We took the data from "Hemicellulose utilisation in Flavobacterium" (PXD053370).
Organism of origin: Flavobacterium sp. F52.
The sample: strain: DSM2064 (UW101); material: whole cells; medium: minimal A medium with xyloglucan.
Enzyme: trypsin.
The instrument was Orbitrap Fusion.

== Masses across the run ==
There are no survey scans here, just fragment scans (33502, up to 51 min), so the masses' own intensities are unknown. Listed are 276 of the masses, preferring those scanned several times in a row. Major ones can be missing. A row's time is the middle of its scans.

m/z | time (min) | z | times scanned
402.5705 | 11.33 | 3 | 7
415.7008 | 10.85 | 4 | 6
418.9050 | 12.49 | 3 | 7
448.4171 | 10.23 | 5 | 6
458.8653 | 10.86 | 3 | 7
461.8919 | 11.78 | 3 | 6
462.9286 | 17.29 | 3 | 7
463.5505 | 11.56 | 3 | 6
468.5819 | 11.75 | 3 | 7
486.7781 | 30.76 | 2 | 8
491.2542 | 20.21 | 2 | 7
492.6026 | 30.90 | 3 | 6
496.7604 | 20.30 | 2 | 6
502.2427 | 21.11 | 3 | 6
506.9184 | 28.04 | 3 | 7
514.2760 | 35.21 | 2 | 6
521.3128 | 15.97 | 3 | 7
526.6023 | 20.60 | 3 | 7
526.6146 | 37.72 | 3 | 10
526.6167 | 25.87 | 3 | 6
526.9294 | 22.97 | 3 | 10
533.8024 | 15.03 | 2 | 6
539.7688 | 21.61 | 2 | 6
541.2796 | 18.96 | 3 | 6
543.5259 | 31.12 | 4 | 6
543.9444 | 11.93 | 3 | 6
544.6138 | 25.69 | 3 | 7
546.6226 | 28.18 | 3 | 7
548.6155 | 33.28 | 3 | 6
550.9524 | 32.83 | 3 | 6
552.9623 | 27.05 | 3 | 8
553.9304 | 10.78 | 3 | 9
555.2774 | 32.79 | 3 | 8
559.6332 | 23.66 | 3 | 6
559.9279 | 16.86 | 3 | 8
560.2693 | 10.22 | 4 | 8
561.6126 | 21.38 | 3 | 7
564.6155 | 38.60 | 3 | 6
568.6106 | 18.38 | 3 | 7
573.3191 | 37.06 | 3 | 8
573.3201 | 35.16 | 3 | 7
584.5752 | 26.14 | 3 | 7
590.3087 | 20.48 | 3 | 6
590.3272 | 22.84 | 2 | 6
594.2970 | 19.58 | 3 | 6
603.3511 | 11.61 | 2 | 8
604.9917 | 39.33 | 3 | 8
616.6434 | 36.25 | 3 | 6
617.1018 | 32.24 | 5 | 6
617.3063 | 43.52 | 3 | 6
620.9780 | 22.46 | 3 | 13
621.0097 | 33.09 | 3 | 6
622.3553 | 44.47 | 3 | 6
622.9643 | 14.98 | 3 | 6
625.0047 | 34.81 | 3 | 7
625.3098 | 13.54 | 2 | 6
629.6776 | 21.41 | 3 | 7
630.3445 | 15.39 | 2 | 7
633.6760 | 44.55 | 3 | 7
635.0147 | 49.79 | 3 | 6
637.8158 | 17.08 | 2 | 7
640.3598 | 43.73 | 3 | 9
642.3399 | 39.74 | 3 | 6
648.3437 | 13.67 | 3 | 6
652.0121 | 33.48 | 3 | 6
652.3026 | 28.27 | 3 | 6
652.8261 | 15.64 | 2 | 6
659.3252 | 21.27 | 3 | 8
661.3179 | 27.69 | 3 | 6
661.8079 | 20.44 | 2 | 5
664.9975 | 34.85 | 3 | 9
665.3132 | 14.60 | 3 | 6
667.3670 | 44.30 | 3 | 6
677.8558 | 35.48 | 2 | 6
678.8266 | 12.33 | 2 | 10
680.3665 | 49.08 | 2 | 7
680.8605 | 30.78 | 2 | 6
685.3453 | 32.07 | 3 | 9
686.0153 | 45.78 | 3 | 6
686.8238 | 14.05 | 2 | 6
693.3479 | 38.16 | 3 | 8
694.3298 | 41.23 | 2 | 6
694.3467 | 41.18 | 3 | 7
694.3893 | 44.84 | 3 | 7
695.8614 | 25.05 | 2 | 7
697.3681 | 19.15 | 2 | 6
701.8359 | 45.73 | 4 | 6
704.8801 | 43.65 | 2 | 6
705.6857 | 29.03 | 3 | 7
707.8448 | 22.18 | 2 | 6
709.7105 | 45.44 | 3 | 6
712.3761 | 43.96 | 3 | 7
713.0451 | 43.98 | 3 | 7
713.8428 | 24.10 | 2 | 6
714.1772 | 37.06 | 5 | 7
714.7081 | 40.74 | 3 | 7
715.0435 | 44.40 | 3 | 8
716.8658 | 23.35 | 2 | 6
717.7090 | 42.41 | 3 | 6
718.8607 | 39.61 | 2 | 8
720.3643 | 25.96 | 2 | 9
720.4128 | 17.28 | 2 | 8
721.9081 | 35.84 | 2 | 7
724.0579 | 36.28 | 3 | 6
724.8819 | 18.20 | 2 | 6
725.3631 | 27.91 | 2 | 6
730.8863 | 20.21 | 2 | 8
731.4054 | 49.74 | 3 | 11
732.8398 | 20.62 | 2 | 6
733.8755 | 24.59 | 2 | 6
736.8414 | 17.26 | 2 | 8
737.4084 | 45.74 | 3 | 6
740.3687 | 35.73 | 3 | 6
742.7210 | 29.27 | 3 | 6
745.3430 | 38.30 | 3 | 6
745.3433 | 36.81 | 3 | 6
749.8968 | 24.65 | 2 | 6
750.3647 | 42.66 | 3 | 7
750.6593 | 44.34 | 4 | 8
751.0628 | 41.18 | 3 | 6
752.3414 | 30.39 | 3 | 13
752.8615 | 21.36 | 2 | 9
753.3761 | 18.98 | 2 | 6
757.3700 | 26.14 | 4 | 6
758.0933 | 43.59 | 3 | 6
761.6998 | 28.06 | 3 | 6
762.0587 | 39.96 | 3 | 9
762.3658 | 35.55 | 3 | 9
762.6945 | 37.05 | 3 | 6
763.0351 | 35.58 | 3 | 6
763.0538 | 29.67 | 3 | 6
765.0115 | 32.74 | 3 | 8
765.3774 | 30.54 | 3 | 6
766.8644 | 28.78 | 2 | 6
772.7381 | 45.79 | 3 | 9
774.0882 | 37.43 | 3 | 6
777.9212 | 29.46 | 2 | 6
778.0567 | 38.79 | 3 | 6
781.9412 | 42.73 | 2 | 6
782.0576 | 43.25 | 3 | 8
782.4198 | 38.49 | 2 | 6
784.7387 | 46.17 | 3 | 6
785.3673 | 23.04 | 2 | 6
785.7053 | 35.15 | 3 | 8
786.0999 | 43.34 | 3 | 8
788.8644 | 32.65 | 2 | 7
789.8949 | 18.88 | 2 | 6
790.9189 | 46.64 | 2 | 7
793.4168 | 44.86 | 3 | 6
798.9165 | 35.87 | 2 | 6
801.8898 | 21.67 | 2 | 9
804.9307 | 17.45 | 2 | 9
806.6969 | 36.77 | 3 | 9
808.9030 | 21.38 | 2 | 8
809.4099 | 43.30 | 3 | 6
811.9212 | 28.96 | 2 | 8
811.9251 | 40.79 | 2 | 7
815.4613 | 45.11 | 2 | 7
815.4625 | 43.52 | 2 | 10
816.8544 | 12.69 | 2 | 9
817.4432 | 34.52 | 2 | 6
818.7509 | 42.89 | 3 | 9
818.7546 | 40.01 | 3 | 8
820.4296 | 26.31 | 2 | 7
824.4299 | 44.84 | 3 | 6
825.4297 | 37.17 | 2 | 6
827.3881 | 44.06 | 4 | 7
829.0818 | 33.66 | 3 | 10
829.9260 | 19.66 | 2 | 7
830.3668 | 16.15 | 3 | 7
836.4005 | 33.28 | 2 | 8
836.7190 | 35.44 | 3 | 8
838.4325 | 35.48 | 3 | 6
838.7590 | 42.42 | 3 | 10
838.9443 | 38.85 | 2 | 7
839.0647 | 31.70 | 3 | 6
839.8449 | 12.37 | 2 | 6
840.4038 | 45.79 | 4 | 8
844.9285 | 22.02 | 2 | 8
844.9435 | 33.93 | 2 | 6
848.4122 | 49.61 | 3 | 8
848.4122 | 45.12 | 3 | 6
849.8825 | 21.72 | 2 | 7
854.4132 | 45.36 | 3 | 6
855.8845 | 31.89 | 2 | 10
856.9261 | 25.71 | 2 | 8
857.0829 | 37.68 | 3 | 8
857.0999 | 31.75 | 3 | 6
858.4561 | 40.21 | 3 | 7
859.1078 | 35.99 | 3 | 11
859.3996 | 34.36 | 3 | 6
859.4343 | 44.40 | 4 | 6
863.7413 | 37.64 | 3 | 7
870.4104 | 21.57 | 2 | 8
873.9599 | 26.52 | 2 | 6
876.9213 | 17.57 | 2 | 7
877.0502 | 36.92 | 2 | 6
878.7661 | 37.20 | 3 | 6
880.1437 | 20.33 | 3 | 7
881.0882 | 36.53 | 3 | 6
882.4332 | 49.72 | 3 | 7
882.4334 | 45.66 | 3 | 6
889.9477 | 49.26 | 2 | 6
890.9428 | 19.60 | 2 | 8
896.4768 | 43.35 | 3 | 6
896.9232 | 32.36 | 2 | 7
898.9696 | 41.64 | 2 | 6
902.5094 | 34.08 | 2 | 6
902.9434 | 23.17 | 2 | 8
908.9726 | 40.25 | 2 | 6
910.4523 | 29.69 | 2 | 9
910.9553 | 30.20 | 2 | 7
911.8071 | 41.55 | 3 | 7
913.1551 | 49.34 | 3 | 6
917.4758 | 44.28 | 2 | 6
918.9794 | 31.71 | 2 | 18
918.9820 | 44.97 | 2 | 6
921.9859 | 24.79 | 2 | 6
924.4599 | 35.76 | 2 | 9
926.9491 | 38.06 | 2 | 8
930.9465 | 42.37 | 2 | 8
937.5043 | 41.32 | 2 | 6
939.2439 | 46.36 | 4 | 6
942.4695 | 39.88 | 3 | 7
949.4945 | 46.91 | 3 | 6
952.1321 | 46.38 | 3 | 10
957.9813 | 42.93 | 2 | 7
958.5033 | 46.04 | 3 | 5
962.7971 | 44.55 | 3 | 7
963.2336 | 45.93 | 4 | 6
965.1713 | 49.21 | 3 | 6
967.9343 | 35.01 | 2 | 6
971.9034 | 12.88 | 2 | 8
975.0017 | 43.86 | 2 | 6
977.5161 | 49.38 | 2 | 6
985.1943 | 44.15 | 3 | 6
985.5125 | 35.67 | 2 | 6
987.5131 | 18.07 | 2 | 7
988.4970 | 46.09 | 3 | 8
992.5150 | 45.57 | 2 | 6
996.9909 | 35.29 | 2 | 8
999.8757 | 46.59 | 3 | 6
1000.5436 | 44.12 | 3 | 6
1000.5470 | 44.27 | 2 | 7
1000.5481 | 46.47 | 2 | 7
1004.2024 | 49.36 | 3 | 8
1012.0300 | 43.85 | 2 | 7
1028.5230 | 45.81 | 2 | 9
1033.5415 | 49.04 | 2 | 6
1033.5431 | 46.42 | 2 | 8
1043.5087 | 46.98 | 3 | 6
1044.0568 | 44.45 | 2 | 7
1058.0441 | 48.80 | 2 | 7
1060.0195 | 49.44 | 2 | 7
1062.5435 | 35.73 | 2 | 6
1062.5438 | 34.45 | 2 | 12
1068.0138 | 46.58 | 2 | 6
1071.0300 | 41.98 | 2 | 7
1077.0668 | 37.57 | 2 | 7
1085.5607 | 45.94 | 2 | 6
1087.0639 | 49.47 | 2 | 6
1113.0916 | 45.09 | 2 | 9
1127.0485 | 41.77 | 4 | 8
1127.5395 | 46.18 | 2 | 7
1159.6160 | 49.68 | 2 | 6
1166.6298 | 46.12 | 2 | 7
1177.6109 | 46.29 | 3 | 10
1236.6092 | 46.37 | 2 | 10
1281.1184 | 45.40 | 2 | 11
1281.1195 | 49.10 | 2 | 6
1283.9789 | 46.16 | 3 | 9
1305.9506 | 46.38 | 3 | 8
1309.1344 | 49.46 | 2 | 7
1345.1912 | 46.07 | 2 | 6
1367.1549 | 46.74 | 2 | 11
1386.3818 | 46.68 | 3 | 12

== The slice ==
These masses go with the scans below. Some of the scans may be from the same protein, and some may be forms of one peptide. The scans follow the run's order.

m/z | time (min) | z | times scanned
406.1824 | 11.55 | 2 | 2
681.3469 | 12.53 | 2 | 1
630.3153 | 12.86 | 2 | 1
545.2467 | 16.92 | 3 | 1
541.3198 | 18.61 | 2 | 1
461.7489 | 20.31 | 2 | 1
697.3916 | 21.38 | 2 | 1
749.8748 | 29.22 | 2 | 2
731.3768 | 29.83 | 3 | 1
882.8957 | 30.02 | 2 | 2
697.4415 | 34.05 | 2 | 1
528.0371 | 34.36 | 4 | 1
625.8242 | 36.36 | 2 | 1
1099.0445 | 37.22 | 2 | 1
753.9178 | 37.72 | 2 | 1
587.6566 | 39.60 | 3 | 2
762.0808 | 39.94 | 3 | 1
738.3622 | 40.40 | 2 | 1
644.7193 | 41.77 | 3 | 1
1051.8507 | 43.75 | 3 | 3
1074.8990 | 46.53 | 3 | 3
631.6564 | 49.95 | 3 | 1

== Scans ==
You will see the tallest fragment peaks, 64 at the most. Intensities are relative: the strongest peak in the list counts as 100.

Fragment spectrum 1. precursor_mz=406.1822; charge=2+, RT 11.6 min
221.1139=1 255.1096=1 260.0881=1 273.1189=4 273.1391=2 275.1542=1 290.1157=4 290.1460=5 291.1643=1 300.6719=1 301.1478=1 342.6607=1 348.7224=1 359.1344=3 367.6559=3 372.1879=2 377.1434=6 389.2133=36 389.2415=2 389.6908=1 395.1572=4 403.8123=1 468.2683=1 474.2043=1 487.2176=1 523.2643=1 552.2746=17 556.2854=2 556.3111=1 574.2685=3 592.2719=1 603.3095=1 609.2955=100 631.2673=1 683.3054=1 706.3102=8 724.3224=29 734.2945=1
Ranking:
1) SDGYVDR 99%
Assigned peaks:
- 290.1460: y2
- 389.2133: y3
- 552.2746: y4
- 609.2955: y5
- 724.3224: y6
- 260.0881: b3
- 273.1189: y2-NH3
- 372.1879: y3-NH3
- 592.2719: y5-NH3
- 706.3102: y6-H2O

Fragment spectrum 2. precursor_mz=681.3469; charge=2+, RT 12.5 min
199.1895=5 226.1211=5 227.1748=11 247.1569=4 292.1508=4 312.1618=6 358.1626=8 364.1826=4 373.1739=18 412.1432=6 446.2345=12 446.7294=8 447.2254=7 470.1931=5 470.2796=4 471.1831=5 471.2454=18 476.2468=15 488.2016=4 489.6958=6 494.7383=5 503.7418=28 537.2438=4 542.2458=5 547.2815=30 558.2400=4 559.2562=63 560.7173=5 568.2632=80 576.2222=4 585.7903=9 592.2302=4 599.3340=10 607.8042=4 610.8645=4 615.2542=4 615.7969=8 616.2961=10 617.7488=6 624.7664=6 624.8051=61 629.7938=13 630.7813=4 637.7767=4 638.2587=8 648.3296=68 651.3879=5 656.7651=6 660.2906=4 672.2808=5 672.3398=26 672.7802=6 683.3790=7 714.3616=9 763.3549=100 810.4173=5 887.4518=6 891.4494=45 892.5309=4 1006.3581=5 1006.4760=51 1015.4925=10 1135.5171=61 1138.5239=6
Ranking:
1) LIEDKDTAETAR 99%
Assigned peaks:
- 476.2468: y4
- 547.2815: y5
- 648.3296: y6
- 763.3549: y7
- 891.4494: y8
- 1006.4760: y9
- 503.7418: y9^2
- 1135.5171: y10
- 568.2632: y10^2
- 624.8051: y11^2
- 227.1748: b2
- 471.2454: b4
- 599.3340: b5
- 714.3616: b6
- 1015.4925: b9
- 373.1739: y7-H2O^2
- 494.7383: y9-H2O^2
- 559.2562: y10-H2O^2
- 615.7969: y11-H2O^2
- 616.2961: y11-NH3^2
- 672.3398: precursor-H2O^2
- 358.1626: internal-IED

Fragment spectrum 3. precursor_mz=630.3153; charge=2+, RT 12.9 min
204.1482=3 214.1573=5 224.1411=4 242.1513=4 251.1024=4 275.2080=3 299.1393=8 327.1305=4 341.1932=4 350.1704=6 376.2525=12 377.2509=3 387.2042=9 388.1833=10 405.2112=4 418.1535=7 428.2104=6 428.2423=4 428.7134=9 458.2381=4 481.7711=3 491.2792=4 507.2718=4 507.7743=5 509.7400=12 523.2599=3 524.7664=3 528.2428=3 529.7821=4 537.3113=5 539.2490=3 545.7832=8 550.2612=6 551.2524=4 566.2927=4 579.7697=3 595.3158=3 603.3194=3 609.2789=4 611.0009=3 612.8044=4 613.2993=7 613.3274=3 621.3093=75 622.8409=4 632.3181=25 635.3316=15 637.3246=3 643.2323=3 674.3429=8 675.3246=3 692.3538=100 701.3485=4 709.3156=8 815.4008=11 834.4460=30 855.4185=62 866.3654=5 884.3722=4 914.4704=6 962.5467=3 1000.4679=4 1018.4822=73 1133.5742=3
Ranking:
1) QIYYGGSDTKK 99%
Assigned peaks:
- 275.2080: y2
- 376.2525: y3
- 491.2792: y4
- 635.3316: y6
- 692.3538: y7
- 855.4185: y8
- 428.2104: y8^2
- 1018.4822: y9
- 509.7400: y9^2
- 566.2927: y10^2
- 242.1513: b2
- 405.2112: b3
- 884.3722: b8
- 674.3429: y7-H2O
- 675.3246: y7-NH3
- 1000.4679: y9-H2O
- 224.1411: b2-H2O
- 387.2042: b3-H2O
- 388.1833: b3-NH3
- 550.2612: b4-H2O
- 551.2524: b4-NH3
- 866.3654: b8-H2O
- 214.1573: a2
- 621.3093: precursor-H2O^2
- 299.1393: internal-YY-CO
- 327.1305: internal-YY

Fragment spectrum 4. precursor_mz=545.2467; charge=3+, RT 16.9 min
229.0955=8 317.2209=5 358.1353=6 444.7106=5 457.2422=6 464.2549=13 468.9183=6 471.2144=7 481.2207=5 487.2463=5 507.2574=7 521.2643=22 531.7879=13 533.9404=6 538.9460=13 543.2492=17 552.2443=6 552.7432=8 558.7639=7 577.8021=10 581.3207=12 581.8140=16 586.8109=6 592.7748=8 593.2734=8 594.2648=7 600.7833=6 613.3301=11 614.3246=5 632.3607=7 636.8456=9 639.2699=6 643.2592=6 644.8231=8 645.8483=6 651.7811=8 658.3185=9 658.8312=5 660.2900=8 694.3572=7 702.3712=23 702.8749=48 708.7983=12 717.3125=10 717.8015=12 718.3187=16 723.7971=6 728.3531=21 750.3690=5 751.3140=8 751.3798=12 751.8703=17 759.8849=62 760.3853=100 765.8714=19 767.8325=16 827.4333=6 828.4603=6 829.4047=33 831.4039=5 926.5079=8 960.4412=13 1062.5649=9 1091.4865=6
Ranking:
1) VTNNNMMTDTHIDK 99%
Assigned peaks:
- 613.3301: y5
- 728.3531: y6
- 829.4047: y7
- 960.4412: y8
- 1091.4865: y9
- 660.2900: y11^2
- 717.3125: y12^2
- 767.8325: y13^2
- 543.2492: b5
- 594.2648: y10-H2O^2
- 651.7811: y11-NH3^2
- 708.7983: y12-NH3^2

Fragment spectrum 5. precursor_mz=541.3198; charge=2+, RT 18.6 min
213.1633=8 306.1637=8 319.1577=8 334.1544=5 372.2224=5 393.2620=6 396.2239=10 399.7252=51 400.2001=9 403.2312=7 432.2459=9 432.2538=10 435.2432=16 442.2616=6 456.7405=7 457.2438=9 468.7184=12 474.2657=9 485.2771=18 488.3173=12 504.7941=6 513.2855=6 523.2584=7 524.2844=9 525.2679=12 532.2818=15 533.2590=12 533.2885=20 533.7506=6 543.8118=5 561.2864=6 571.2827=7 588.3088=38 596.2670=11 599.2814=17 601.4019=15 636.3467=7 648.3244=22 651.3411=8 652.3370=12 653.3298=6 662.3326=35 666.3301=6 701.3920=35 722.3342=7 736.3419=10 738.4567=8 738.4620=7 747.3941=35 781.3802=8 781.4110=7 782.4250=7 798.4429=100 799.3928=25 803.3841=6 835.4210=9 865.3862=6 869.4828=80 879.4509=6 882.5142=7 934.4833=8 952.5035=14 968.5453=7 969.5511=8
Ranking:
1) IVAPLNAQQK 99%
Assigned peaks:
- 403.2312: y3
- 474.2657: y4
- 588.3088: y5
- 701.3920: y6
- 798.4429: y7
- 399.7252: y7^2
- 869.4828: y8
- 435.2432: y8^2
- 968.5453: y9
- 457.2438: y4-NH3
- 571.2827: y5-NH3
- 781.4110: y7-NH3
- 396.2239: internal-APLN
- 524.2844: internal-PLNAQ
- 652.3370: internal-PLNAQQ
- 969.5511: y9+i
Probable co-eluting peptide: GILHTEIDGK, 2+, precursor 541.79. Ions: y3 319.1577, y4 432.2459, y5 561.2864, b6 651.3411, y6 662.3326, y7 799.3928, b8 879.4509

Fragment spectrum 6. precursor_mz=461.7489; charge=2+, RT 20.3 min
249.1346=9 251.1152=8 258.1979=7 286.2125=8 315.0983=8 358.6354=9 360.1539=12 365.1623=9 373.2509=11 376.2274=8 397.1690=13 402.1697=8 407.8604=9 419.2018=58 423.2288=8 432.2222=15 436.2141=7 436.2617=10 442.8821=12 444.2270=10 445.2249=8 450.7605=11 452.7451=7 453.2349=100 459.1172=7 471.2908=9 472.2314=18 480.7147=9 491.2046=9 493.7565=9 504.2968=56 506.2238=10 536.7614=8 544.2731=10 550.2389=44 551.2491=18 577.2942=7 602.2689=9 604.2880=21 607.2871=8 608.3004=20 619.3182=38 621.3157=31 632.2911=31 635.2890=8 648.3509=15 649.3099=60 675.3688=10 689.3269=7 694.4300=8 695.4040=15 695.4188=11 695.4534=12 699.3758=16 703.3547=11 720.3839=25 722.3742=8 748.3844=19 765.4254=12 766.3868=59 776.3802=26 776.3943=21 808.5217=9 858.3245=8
Ranking:
1) RFDMVVR 99%
Assigned peaks:
- 373.2509: y3
- 504.2968: y4
- 619.3182: y5
- 766.3868: y6
- 419.2018: b3
- 550.2389: b4
- 649.3099: b5
- 748.3844: b6
- 402.1697: b3-NH3
- 632.2911: b5-NH3
- 621.3157: a5
- 720.3839: a6
- 452.7451: precursor-H2O^2
- 453.2349: precursor-NH3^2

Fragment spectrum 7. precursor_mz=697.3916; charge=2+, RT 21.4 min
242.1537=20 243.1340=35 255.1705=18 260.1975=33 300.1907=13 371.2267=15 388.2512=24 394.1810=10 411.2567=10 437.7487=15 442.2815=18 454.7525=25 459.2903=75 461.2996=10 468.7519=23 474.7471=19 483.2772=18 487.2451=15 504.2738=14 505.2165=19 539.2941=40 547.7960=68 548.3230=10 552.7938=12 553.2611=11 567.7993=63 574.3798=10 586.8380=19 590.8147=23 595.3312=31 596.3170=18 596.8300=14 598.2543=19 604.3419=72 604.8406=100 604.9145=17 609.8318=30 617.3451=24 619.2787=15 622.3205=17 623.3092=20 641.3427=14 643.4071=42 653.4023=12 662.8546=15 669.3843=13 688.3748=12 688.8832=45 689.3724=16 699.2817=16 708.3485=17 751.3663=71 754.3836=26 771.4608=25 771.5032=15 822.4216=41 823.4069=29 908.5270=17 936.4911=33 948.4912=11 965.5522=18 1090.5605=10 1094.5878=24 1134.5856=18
Ranking:
1) SVLEGHQAIAQIK 99%
Assigned peaks:
- 260.1975: y2
- 388.2512: y3
- 459.2903: y4
- 643.4071: y6
- 771.4608: y7
- 908.5270: y8
- 965.5522: y9
- 483.2772: y9^2
- 1094.5878: y10
- 547.7960: y10^2
- 604.3419: y11^2
- 300.1907: b3
- 623.3092: b6
- 751.3663: b7
- 822.4216: b8
- 1134.5856: b11
- 567.7993: b11^2
- 371.2267: y3-NH3
- 539.2941: y10-NH3^2
- 595.3312: y11-H2O^2
- 688.3748: precursor-H2O^2
- 688.8832: precursor-NH3^2
- 243.1340: internal-LE
- 394.1810: internal-GHQA
- 604.8406: y11^2+i

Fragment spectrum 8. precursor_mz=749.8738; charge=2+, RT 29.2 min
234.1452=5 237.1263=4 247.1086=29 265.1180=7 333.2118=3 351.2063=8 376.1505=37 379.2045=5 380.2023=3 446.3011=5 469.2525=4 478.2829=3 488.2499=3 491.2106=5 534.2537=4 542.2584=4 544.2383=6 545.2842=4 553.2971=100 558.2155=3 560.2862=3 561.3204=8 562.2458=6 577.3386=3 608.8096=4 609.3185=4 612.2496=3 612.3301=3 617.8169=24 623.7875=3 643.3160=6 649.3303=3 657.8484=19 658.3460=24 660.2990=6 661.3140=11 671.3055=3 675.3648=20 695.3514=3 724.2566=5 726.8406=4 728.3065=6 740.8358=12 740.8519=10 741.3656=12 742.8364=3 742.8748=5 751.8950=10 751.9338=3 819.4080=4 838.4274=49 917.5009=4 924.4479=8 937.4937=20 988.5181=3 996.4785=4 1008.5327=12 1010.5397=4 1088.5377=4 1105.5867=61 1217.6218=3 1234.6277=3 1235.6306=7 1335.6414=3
Ranking:
1) YTEPAVYNDIVSK 99%
Assigned peaks:
- 234.1452: y2
- 333.2118: y3
- 446.3011: y4
- 561.3204: y5
- 675.3648: y6
- 838.4274: y7
- 937.4937: y8
- 469.2525: y8^2
- 1008.5327: y9
- 1105.5867: y10
- 553.2971: y10^2
- 1234.6277: y11
- 617.8169: y11^2
- 265.1180: b2
- 491.2106: b4
- 562.2458: b5
- 661.3140: b6
- 658.3460: y6-NH3
- 608.8096: y11-H2O^2
- 247.1086: b2-H2O
- 376.1505: b3-H2O
- 544.2383: b5-H2O
- 237.1263: a2
- 534.2537: a5
- 741.3656: precursor-NH3^2
- 660.2990: internal-PAVYND

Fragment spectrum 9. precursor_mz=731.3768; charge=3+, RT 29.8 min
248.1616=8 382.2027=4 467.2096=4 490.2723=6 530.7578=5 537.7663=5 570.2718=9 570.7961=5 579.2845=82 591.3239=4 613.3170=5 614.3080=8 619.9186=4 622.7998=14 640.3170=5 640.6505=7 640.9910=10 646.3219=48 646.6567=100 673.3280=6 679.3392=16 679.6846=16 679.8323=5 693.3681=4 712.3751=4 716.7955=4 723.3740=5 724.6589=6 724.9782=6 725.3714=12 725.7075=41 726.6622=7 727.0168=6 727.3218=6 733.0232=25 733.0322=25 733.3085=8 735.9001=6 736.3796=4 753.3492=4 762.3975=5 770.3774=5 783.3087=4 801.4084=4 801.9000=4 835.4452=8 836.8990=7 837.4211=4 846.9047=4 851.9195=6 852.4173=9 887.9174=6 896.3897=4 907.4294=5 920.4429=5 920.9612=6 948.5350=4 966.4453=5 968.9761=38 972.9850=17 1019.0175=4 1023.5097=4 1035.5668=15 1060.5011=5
Ranking:
1) GVVPHTMILSPPGHTAFSDTK 99%
Assigned peaks:
- 248.1616: y2
- 1060.5011: y10
- 530.7578: y10^2
- 579.2845: y11^2
- 622.7998: y12^2
- 679.3392: y13^2
- 801.4084: y15^2
- 851.9195: y16^2
- 920.4429: y17^2
- 968.9761: y18^2
- 646.3219: y18^3
- 490.2723: b5
- 591.3239: b6
- 835.4452: b8
- 948.5350: b9
- 1035.5668: b10
- 712.3751: b14^2
- 972.9850: b19^2
- 1023.5097: b20^2
- 570.2718: y11-H2O^2
- 725.3714: precursor-H2O^3
- 725.7075: precursor-NH3^3
- 467.2096: internal-PHTM
- 646.6567: y18^3+i
- 852.4173: y16^2+i

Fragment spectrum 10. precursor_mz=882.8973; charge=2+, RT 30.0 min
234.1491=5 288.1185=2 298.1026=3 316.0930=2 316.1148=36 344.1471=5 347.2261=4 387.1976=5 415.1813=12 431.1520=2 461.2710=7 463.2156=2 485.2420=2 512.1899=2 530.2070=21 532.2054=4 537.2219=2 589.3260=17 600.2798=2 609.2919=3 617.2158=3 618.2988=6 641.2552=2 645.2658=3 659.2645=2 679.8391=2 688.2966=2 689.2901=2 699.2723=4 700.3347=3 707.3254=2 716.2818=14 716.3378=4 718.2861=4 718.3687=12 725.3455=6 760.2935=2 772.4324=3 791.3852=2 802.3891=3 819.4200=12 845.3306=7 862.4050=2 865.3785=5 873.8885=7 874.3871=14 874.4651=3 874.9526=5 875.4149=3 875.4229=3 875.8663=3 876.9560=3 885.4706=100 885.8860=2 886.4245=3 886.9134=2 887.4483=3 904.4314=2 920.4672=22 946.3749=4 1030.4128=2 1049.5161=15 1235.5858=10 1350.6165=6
Ranking:
1) DAEVDWETTEQNISK 99%
Assigned peaks:
- 234.1491: y2
- 347.2261: y3
- 461.2710: y4
- 589.3260: y5
- 718.3687: y6
- 819.4200: y7
- 920.4672: y8
- 1049.5161: y9
- 1235.5858: y10
- 618.2988: y10^2
- 1350.6165: y11
- 725.3455: y12^2
- 316.1148: b3
- 415.1813: b4
- 530.2070: b5
- 716.2818: b6
- 845.3306: b7
- 946.3749: b8
- 802.3891: y7-NH3
- 609.2919: y10-H2O^2
- 716.3378: y12-H2O^2
- 298.1026: b3-H2O
- 512.1899: b5-H2O
- 288.1185: a3
- 688.2966: a6
- 873.8885: precursor-H2O^2
- 874.3871: precursor-NH3^2
- 344.1471: internal-EVD
- 431.1520: internal-DWE
- 532.2054: internal-DWET

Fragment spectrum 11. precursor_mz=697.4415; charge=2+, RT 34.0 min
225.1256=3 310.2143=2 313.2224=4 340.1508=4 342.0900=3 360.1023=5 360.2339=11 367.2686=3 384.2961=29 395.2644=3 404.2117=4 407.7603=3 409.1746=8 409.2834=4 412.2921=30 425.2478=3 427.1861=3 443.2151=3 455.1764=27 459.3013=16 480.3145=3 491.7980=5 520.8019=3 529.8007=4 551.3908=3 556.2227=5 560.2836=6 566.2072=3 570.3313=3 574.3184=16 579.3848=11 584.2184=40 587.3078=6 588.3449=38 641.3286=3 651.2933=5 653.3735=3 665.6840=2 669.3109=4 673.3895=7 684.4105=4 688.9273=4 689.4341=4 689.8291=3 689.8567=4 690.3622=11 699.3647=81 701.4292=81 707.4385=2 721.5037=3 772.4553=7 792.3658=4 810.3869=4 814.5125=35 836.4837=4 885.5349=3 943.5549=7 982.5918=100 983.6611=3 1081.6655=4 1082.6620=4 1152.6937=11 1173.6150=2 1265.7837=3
Ranking:
1) KIAVPLVVGLQEK 99%
Assigned peaks:
- 404.2117: y3
- 574.3184: y5
- 673.3895: y6
- 772.4553: y7
- 885.5349: y8
- 982.5918: y9
- 491.7980: y9^2
- 1081.6655: y10
- 1152.6937: y11
- 1265.7837: y12
- 313.2224: b3
- 412.2921: b4
- 721.5037: b7
- 395.2644: b4-NH3
- 384.2961: a4
- 688.9273: precursor-NH3^2
- 310.2143: internal-VPL
- 409.2834: internal-VPLV
- 579.3848: internal-PLVVGL
- 689.4341: precursor-NH3^2+i
- 1082.6620: y10+i

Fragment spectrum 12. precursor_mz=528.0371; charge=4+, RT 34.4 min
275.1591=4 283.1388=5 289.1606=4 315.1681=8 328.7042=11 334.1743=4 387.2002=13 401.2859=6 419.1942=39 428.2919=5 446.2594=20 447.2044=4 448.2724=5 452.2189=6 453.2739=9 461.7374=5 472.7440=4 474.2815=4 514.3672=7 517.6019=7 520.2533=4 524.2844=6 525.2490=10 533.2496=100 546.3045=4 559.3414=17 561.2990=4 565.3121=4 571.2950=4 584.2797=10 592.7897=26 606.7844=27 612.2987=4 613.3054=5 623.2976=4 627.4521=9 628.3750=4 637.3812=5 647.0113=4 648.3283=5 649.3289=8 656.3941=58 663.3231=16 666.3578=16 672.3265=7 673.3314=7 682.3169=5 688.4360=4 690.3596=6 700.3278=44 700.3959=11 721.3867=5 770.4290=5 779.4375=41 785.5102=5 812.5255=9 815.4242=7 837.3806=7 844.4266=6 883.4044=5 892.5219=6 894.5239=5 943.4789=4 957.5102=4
Ranking:
1) RTEPSEHLDFIKPLLEGK 99%
Assigned peaks:
- 446.2594: y4
- 559.3414: y5
- 656.3941: y6
- 328.7042: y6^2
- 387.2002: b3
- 700.3278: b6
- 837.3806: b7
- 419.1942: b7^2
- 533.2496: b9^2
- 606.7844: b10^2
- 663.3231: b11^2
- 517.6019: b13^3
- 315.1681: y3-H2O
- 682.3169: b6-H2O
- 672.3265: a6

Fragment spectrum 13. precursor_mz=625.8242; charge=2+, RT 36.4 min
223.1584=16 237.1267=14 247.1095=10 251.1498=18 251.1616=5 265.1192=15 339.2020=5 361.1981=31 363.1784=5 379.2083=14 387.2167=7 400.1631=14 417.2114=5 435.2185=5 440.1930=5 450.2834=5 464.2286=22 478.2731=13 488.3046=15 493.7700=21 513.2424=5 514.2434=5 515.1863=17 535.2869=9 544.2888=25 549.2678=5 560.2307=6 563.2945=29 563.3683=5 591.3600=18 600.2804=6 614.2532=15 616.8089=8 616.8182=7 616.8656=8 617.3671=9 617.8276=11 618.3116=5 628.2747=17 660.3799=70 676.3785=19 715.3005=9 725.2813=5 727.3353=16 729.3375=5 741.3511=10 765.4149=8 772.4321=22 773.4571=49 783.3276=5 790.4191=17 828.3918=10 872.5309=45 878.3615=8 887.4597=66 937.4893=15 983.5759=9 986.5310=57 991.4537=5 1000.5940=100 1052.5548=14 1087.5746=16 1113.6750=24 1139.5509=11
Ranking:
1) YTVDFHDILK 99%
Assigned peaks:
- 488.3046: y4
- 772.4321: y6
- 887.4597: y7
- 986.5310: y8
- 493.7700: y8^2
- 1087.5746: y9
- 544.2888: y9^2
- 265.1192: b2
- 878.3615: b7
- 991.4537: b8
- 535.2869: y9-H2O^2
- 247.1095: b2-H2O
- 237.1267: a2
- 616.8182: precursor-H2O^2
- 400.1631: internal-DFH
- 513.2424: internal-FHDI
- 515.1863: internal-DFHD
Probable co-eluting peptide: HLQVLPQIFR, 2+, precursor 625.87. Ions: b2 251.1498, b3 379.2083, b4 478.2731, b5 591.3600, y5 660.3799, y7 872.5309, y8 1000.5940, y9 1113.6750

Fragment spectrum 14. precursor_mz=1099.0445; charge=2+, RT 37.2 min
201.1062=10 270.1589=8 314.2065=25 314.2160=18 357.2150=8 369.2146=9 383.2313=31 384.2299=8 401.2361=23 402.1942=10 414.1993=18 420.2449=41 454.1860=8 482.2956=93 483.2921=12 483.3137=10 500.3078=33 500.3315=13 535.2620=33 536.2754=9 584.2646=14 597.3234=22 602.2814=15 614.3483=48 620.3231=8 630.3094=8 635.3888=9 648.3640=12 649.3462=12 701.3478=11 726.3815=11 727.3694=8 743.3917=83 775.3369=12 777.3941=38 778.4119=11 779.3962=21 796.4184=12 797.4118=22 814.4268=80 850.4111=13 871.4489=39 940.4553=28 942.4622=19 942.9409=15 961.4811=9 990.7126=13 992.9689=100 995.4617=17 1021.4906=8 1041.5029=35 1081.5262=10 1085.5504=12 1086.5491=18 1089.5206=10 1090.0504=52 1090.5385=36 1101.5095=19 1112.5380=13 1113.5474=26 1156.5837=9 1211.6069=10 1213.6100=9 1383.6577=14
Ranking:
1) VITSVNEAGDVATYELDSSVK 99%
Assigned peaks:
- 420.2449: y4
- 535.2620: y5
- 648.3640: y6
- 777.3941: y7
- 940.4553: y8
- 1041.5029: y9
- 1112.5380: y10
- 1211.6069: y11
- 1383.6577: y13
- 992.9689: y19^2
- 314.2065: b3
- 401.2361: b4
- 500.3078: b5
- 614.3483: b6
- 743.3917: b7
- 814.4268: b8
- 871.4489: b9
- 1085.5504: b11
- 1156.5837: b12
- 383.2313: b4-H2O
- 482.2956: b5-H2O
- 597.3234: b6-NH3
- 796.4184: b8-H2O
- 797.4118: b8-NH3
- 1090.0504: precursor-H2O^2
- 1090.5385: precursor-NH3^2
- 402.1942: internal-TSVN
- 414.1993: internal-VNEA

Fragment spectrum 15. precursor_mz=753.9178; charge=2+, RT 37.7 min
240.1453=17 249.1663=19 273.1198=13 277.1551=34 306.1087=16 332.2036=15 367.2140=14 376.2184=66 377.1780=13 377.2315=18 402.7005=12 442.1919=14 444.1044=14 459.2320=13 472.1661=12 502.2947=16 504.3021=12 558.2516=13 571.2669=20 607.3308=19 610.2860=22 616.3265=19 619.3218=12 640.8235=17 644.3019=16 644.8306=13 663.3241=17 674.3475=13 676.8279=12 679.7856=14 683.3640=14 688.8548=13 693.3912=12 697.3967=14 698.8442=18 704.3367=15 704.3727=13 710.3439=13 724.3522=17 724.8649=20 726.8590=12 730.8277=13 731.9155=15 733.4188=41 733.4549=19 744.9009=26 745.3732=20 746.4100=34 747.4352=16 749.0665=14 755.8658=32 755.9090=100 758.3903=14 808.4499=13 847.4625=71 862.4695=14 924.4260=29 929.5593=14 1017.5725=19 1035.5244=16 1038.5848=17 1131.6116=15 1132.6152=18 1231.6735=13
Ranking:
1) IYVNAVNPFITQK 99%
Assigned peaks:
- 733.4188: y6
- 367.2140: y6^2
- 847.4625: y7
- 1017.5725: y9
- 277.1551: b2
- 376.2184: b3
- 1131.6116: b10
- 607.3308: y11-NH3^2
- 688.8548: y12-NH3^2
- 744.9009: precursor-H2O^2
- 377.1780: internal-YVN
- 1132.6152: b10+i

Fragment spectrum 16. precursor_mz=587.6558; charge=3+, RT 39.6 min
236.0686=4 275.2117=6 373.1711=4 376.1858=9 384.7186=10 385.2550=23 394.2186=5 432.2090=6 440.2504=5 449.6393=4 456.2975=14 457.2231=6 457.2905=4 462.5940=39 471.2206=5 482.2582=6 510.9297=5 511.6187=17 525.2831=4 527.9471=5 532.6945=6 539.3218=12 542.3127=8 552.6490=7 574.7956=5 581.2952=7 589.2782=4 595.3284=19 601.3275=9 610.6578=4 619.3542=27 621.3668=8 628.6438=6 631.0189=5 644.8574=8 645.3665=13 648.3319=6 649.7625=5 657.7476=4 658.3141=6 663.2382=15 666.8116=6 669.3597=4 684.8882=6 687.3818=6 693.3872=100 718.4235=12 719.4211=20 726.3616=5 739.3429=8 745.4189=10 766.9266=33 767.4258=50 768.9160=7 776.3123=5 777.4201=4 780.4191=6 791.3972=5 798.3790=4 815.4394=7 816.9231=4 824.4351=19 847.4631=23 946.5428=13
Ranking:
1) LDFPVDKVEVYAPIR 99%
Assigned peaks:
- 385.2550: y3
- 456.2975: y4
- 619.3542: y5
- 718.4235: y6
- 847.4631: y7
- 946.5428: y8
- 595.3284: y10^2
- 644.8574: y11^2
- 693.3872: y12^2
- 462.5940: y12^3
- 766.9266: y13^2
- 511.6187: y13^3
- 824.4351: y14^2
- 376.1858: b3
- 815.4394: b7
- 684.8882: y12-NH3^2
- 440.2504: internal-PVDK
- 767.4258: y13^2+i

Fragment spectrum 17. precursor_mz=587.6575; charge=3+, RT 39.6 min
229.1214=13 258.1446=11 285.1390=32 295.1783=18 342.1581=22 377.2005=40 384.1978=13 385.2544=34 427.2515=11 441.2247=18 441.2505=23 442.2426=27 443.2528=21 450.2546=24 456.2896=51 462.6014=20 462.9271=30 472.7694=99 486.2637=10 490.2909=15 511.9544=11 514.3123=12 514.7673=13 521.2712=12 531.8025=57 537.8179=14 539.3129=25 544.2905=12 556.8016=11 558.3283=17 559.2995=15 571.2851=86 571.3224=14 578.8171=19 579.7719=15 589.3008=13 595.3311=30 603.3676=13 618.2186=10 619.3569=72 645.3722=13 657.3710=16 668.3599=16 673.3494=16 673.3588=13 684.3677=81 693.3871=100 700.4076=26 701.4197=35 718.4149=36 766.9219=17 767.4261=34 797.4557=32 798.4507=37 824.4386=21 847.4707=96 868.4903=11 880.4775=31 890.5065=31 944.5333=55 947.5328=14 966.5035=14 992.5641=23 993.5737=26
The same precursor as scan 16 and at about the same time. The peaks in common include that scan's y4, y5, y6, y7, y10^2, y12^2, y13^2 and y14^2.
Ranking:
1) LDFPVDKVEVYAPIR 99%
Assigned peaks:
- 385.2544: y3
- 456.2896: y4
- 619.3569: y5
- 718.4149: y6
- 847.4707: y7
- 537.8179: y9^2
- 595.3311: y10^2
- 693.3871: y12^2
- 766.9219: y13^2
- 824.4386: y14^2
- 229.1214: b2
- 668.3599: internal-PVDKVE

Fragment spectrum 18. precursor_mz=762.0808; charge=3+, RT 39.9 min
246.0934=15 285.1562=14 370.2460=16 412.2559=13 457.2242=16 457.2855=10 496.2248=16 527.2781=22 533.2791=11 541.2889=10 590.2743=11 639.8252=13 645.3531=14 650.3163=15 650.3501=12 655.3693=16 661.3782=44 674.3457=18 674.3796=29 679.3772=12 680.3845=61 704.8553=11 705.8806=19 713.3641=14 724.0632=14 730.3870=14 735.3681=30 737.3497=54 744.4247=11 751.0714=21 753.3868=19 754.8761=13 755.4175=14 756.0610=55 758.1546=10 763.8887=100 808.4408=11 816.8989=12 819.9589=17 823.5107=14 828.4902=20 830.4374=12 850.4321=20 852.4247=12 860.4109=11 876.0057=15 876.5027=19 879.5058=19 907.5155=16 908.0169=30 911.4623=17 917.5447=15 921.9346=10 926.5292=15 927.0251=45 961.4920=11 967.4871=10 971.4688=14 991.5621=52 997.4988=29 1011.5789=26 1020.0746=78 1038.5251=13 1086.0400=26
Ranking: unidentified

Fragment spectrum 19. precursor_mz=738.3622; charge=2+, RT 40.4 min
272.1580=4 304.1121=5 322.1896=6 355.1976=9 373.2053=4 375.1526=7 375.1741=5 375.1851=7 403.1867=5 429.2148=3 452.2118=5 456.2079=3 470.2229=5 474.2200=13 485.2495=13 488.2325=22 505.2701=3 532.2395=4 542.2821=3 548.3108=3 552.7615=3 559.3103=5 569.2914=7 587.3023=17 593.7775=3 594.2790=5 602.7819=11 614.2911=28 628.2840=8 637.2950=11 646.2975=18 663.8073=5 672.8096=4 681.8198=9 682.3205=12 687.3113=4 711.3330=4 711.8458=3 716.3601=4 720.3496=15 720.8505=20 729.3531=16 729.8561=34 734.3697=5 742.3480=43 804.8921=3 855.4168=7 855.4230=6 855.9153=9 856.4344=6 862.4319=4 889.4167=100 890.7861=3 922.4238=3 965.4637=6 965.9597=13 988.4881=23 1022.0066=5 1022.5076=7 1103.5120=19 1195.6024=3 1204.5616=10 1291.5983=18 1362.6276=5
Ranking:
1) IASTDVFQEYFR 99%
Assigned peaks:
- 322.1896: y2
- 485.2495: y3
- 614.2911: y4
- 742.3480: y5
- 889.4167: y6
- 988.4881: y7
- 1103.5120: y8
- 1204.5616: y9
- 602.7819: y9^2
- 1291.5983: y10
- 646.2975: y10^2
- 1362.6276: y11
- 681.8198: y11^2
- 272.1580: b3
- 373.2053: b4
- 488.2325: b5
- 587.3023: b6
- 734.3697: b7
- 862.4319: b8
- 593.7775: y9-H2O^2
- 637.2950: y10-H2O^2
- 672.8096: y11-H2O^2
- 355.1976: b4-H2O
- 470.2229: b5-H2O
- 569.2914: b6-H2O
- 716.3601: b7-H2O
- 559.3103: a6
- 729.3531: precursor-H2O^2
- 729.8561: precursor-NH3^2
- 304.1121: internal-STD
- 375.1526: internal-ASTD
- 594.2790: y9-H2O^2+i
- 682.3205: y11^2+i

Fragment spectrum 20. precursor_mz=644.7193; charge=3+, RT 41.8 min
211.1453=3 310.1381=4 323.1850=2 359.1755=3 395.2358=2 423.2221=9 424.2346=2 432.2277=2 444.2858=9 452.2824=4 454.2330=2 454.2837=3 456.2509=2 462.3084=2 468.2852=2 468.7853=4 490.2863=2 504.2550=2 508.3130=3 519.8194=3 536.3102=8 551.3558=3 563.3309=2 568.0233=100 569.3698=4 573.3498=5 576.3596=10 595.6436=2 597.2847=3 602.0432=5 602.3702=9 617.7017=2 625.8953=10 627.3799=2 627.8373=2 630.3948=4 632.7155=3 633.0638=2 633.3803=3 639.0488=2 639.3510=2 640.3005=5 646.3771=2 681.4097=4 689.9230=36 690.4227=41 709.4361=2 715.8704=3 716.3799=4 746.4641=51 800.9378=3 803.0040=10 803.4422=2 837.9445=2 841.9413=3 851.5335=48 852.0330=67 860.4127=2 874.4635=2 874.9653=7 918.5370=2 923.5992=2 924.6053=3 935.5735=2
Ranking:
1) ETPLIQVIDRPILPLSK 99%
Assigned peaks:
- 444.2858: y4
- 923.5992: y8
- 462.3084: y8^2
- 519.8194: y9^2
- 576.3596: y10^2
- 625.8953: y11^2
- 689.9230: y12^2
- 746.4641: y13^2
- 803.0040: y14^2
- 851.5335: y15^2
- 568.0233: y15^3
- 681.4097: y12-NH3^2
- 310.1381: b3-H2O
- 423.2221: b4-H2O
- 536.3102: b5-H2O
- 639.0488: precursor-NH3^3
- 452.2824: internal-PLIQ
- 551.3558: internal-PLIQV
- 690.4227: y12^2+i
- 852.0330: y15^2+i

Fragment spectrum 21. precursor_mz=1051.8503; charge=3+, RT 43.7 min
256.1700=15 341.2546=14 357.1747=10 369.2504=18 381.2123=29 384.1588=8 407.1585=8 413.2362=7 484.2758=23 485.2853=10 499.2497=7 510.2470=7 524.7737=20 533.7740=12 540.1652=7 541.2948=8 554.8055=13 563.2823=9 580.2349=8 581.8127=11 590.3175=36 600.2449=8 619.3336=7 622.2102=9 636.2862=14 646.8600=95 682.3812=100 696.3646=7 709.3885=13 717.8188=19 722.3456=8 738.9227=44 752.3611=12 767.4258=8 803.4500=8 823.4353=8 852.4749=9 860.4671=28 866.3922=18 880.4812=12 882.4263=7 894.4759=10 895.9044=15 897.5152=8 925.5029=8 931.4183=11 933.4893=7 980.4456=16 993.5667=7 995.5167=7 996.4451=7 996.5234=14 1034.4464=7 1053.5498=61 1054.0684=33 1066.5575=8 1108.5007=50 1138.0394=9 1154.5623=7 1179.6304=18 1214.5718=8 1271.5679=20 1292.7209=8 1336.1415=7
Ranking:
1) ALAIDPQNATALLAIGDAYYGANNQNEAYK 99%
Assigned peaks:
- 381.2123: y3
- 510.2470: y4
- 752.3611: y6
- 866.3922: y7
- 980.4456: y8
- 1108.5007: y10
- 1271.5679: y11
- 636.2862: y11^2
- 717.8188: y12^2
- 895.9044: y16^2
- 931.4183: y17^2
- 256.1700: b3
- 369.2504: b4
- 484.2758: b5
- 709.3885: b7
- 823.4353: b8
- 894.4759: b9
- 995.5167: b10
- 1066.5575: b11
- 1179.6304: b12
- 1292.7209: b13
- 1034.4464: y9-NH3
- 1214.5718: y23-NH3^2
- 341.2546: a4
- 357.1747: internal-AIGD
- 384.1588: internal-YYG
- 407.1585: internal-GDAY

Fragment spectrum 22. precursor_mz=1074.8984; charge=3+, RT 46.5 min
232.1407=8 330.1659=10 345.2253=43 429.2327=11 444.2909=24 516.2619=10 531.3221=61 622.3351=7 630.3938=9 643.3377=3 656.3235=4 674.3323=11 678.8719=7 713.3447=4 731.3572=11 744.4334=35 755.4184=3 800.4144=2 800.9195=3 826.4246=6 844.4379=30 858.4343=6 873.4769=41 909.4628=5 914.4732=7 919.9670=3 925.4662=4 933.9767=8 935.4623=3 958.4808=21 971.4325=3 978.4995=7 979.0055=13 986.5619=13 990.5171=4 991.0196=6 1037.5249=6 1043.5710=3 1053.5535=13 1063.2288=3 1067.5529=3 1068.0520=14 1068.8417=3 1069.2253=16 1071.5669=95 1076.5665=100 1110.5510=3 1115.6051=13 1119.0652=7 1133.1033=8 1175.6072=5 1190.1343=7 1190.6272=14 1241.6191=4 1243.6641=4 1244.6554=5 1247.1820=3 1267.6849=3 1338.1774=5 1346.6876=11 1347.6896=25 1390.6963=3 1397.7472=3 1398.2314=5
Ranking:
1) SIEVSGTGINIPVQLDNELQELENVSVLGR 99%
Assigned peaks:
- 232.1407: y2
- 345.2253: y3
- 444.2909: y4
- 531.3221: y5
- 630.3938: y6
- 744.4334: y7
- 873.4769: y8
- 986.5619: y9
- 1115.6051: y10
- 1243.6641: y11
- 622.3351: y11^2
- 678.8719: y12^2
- 800.4144: y14^2
- 914.4732: y16^2
- 978.4995: y17^2
- 1076.5665: y19^2
- 1133.1033: y20^2
- 1190.1343: y21^2
- 1397.7472: y26^2
- 330.1659: b3
- 429.2327: b4
- 516.2619: b5
- 674.3323: b7
- 731.3572: b8
- 844.4379: b9
- 958.4808: b10
- 1071.5669: b11
- 1267.6849: b13
- 1067.5529: y19-H2O^2
- 1068.0520: y19-NH3^2
- 656.3235: b7-H2O
- 713.3447: b8-H2O
- 826.4246: b9-H2O
- 1053.5535: b11-H2O
- 1043.5710: a11
- 1069.2253: precursor-NH3^3
- 800.9195: y14^2+i
- 979.0055: y17^2+i
- 1190.6272: y21^2+i

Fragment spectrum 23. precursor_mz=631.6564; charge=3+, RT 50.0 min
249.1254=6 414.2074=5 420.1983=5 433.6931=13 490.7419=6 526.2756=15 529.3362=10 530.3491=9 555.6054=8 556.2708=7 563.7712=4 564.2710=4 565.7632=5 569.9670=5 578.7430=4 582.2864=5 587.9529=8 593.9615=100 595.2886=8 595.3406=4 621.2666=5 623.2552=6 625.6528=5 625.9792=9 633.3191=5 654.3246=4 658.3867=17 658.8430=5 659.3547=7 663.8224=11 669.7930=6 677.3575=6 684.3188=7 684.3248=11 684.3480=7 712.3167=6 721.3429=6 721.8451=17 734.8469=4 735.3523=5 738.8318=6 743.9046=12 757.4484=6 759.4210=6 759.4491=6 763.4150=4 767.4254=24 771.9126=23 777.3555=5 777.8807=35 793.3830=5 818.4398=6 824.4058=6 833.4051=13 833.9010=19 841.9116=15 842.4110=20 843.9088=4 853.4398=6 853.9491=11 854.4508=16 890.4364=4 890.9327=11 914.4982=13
Ranking:
1) LPQIDGSMHFTASTFLK 99%
Assigned peaks:
- 595.3406: y5
- 767.4254: y7
- 914.4982: y8
- 526.2756: y9^2
- 663.8224: y12^2
- 721.3429: y13^2
- 777.8807: y14^2
- 841.9116: y15^2
- 890.4364: y16^2
- 593.9615: y16^3
- 842.4110: b8
- 563.7712: b10^2
- 833.4051: y15-NH3^2
- 824.4058: b8-H2O
- 684.3248: b13-H2O^2
- 734.8469: b14-H2O^2
- 735.3523: b14-NH3^2
- 625.6528: precursor-H2O^3
- 625.9792: precursor-NH3^3
- 564.2710: b10^2+i
- 833.9010: y15-NH3^2+i

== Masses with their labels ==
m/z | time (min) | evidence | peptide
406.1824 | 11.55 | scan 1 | SDGYVDR
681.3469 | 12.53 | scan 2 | LIEDKDTAETAR
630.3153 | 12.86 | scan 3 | QIYYGGSDTKK
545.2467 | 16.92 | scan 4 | VTNNNMMTDTHIDK
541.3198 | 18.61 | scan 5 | IVAPLNAQQK
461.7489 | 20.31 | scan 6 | RFDMVVR
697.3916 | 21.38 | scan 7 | SVLEGHQAIAQIK
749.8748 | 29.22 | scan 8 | YTEPAVYNDIVSK
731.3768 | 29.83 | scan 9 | GVVPHTMILSPPGHTAFSDTK
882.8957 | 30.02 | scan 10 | DAEVDWETTEQNISK
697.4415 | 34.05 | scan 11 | KIAVPLVVGLQEK
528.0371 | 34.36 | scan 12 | RTEPSEHLDFIKPLLEGK
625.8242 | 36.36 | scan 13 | YTVDFHDILK
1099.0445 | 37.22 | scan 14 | VITSVNEAGDVATYELDSSVK
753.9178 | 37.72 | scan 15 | IYVNAVNPFITQK
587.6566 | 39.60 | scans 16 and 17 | LDFPVDKVEVYAPIR
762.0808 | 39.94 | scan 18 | unknown
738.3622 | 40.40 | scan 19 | IASTDVFQEYFR
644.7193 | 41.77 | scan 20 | ETPLIQVIDRPILPLSK
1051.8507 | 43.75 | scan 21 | ALAIDPQNATALLAIGDAYYGANNQNEAYK
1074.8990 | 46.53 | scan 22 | SIEVSGTGINIPVQLDNELQELENVSVLGR
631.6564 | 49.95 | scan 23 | LPQIDGSMHFTASTFLK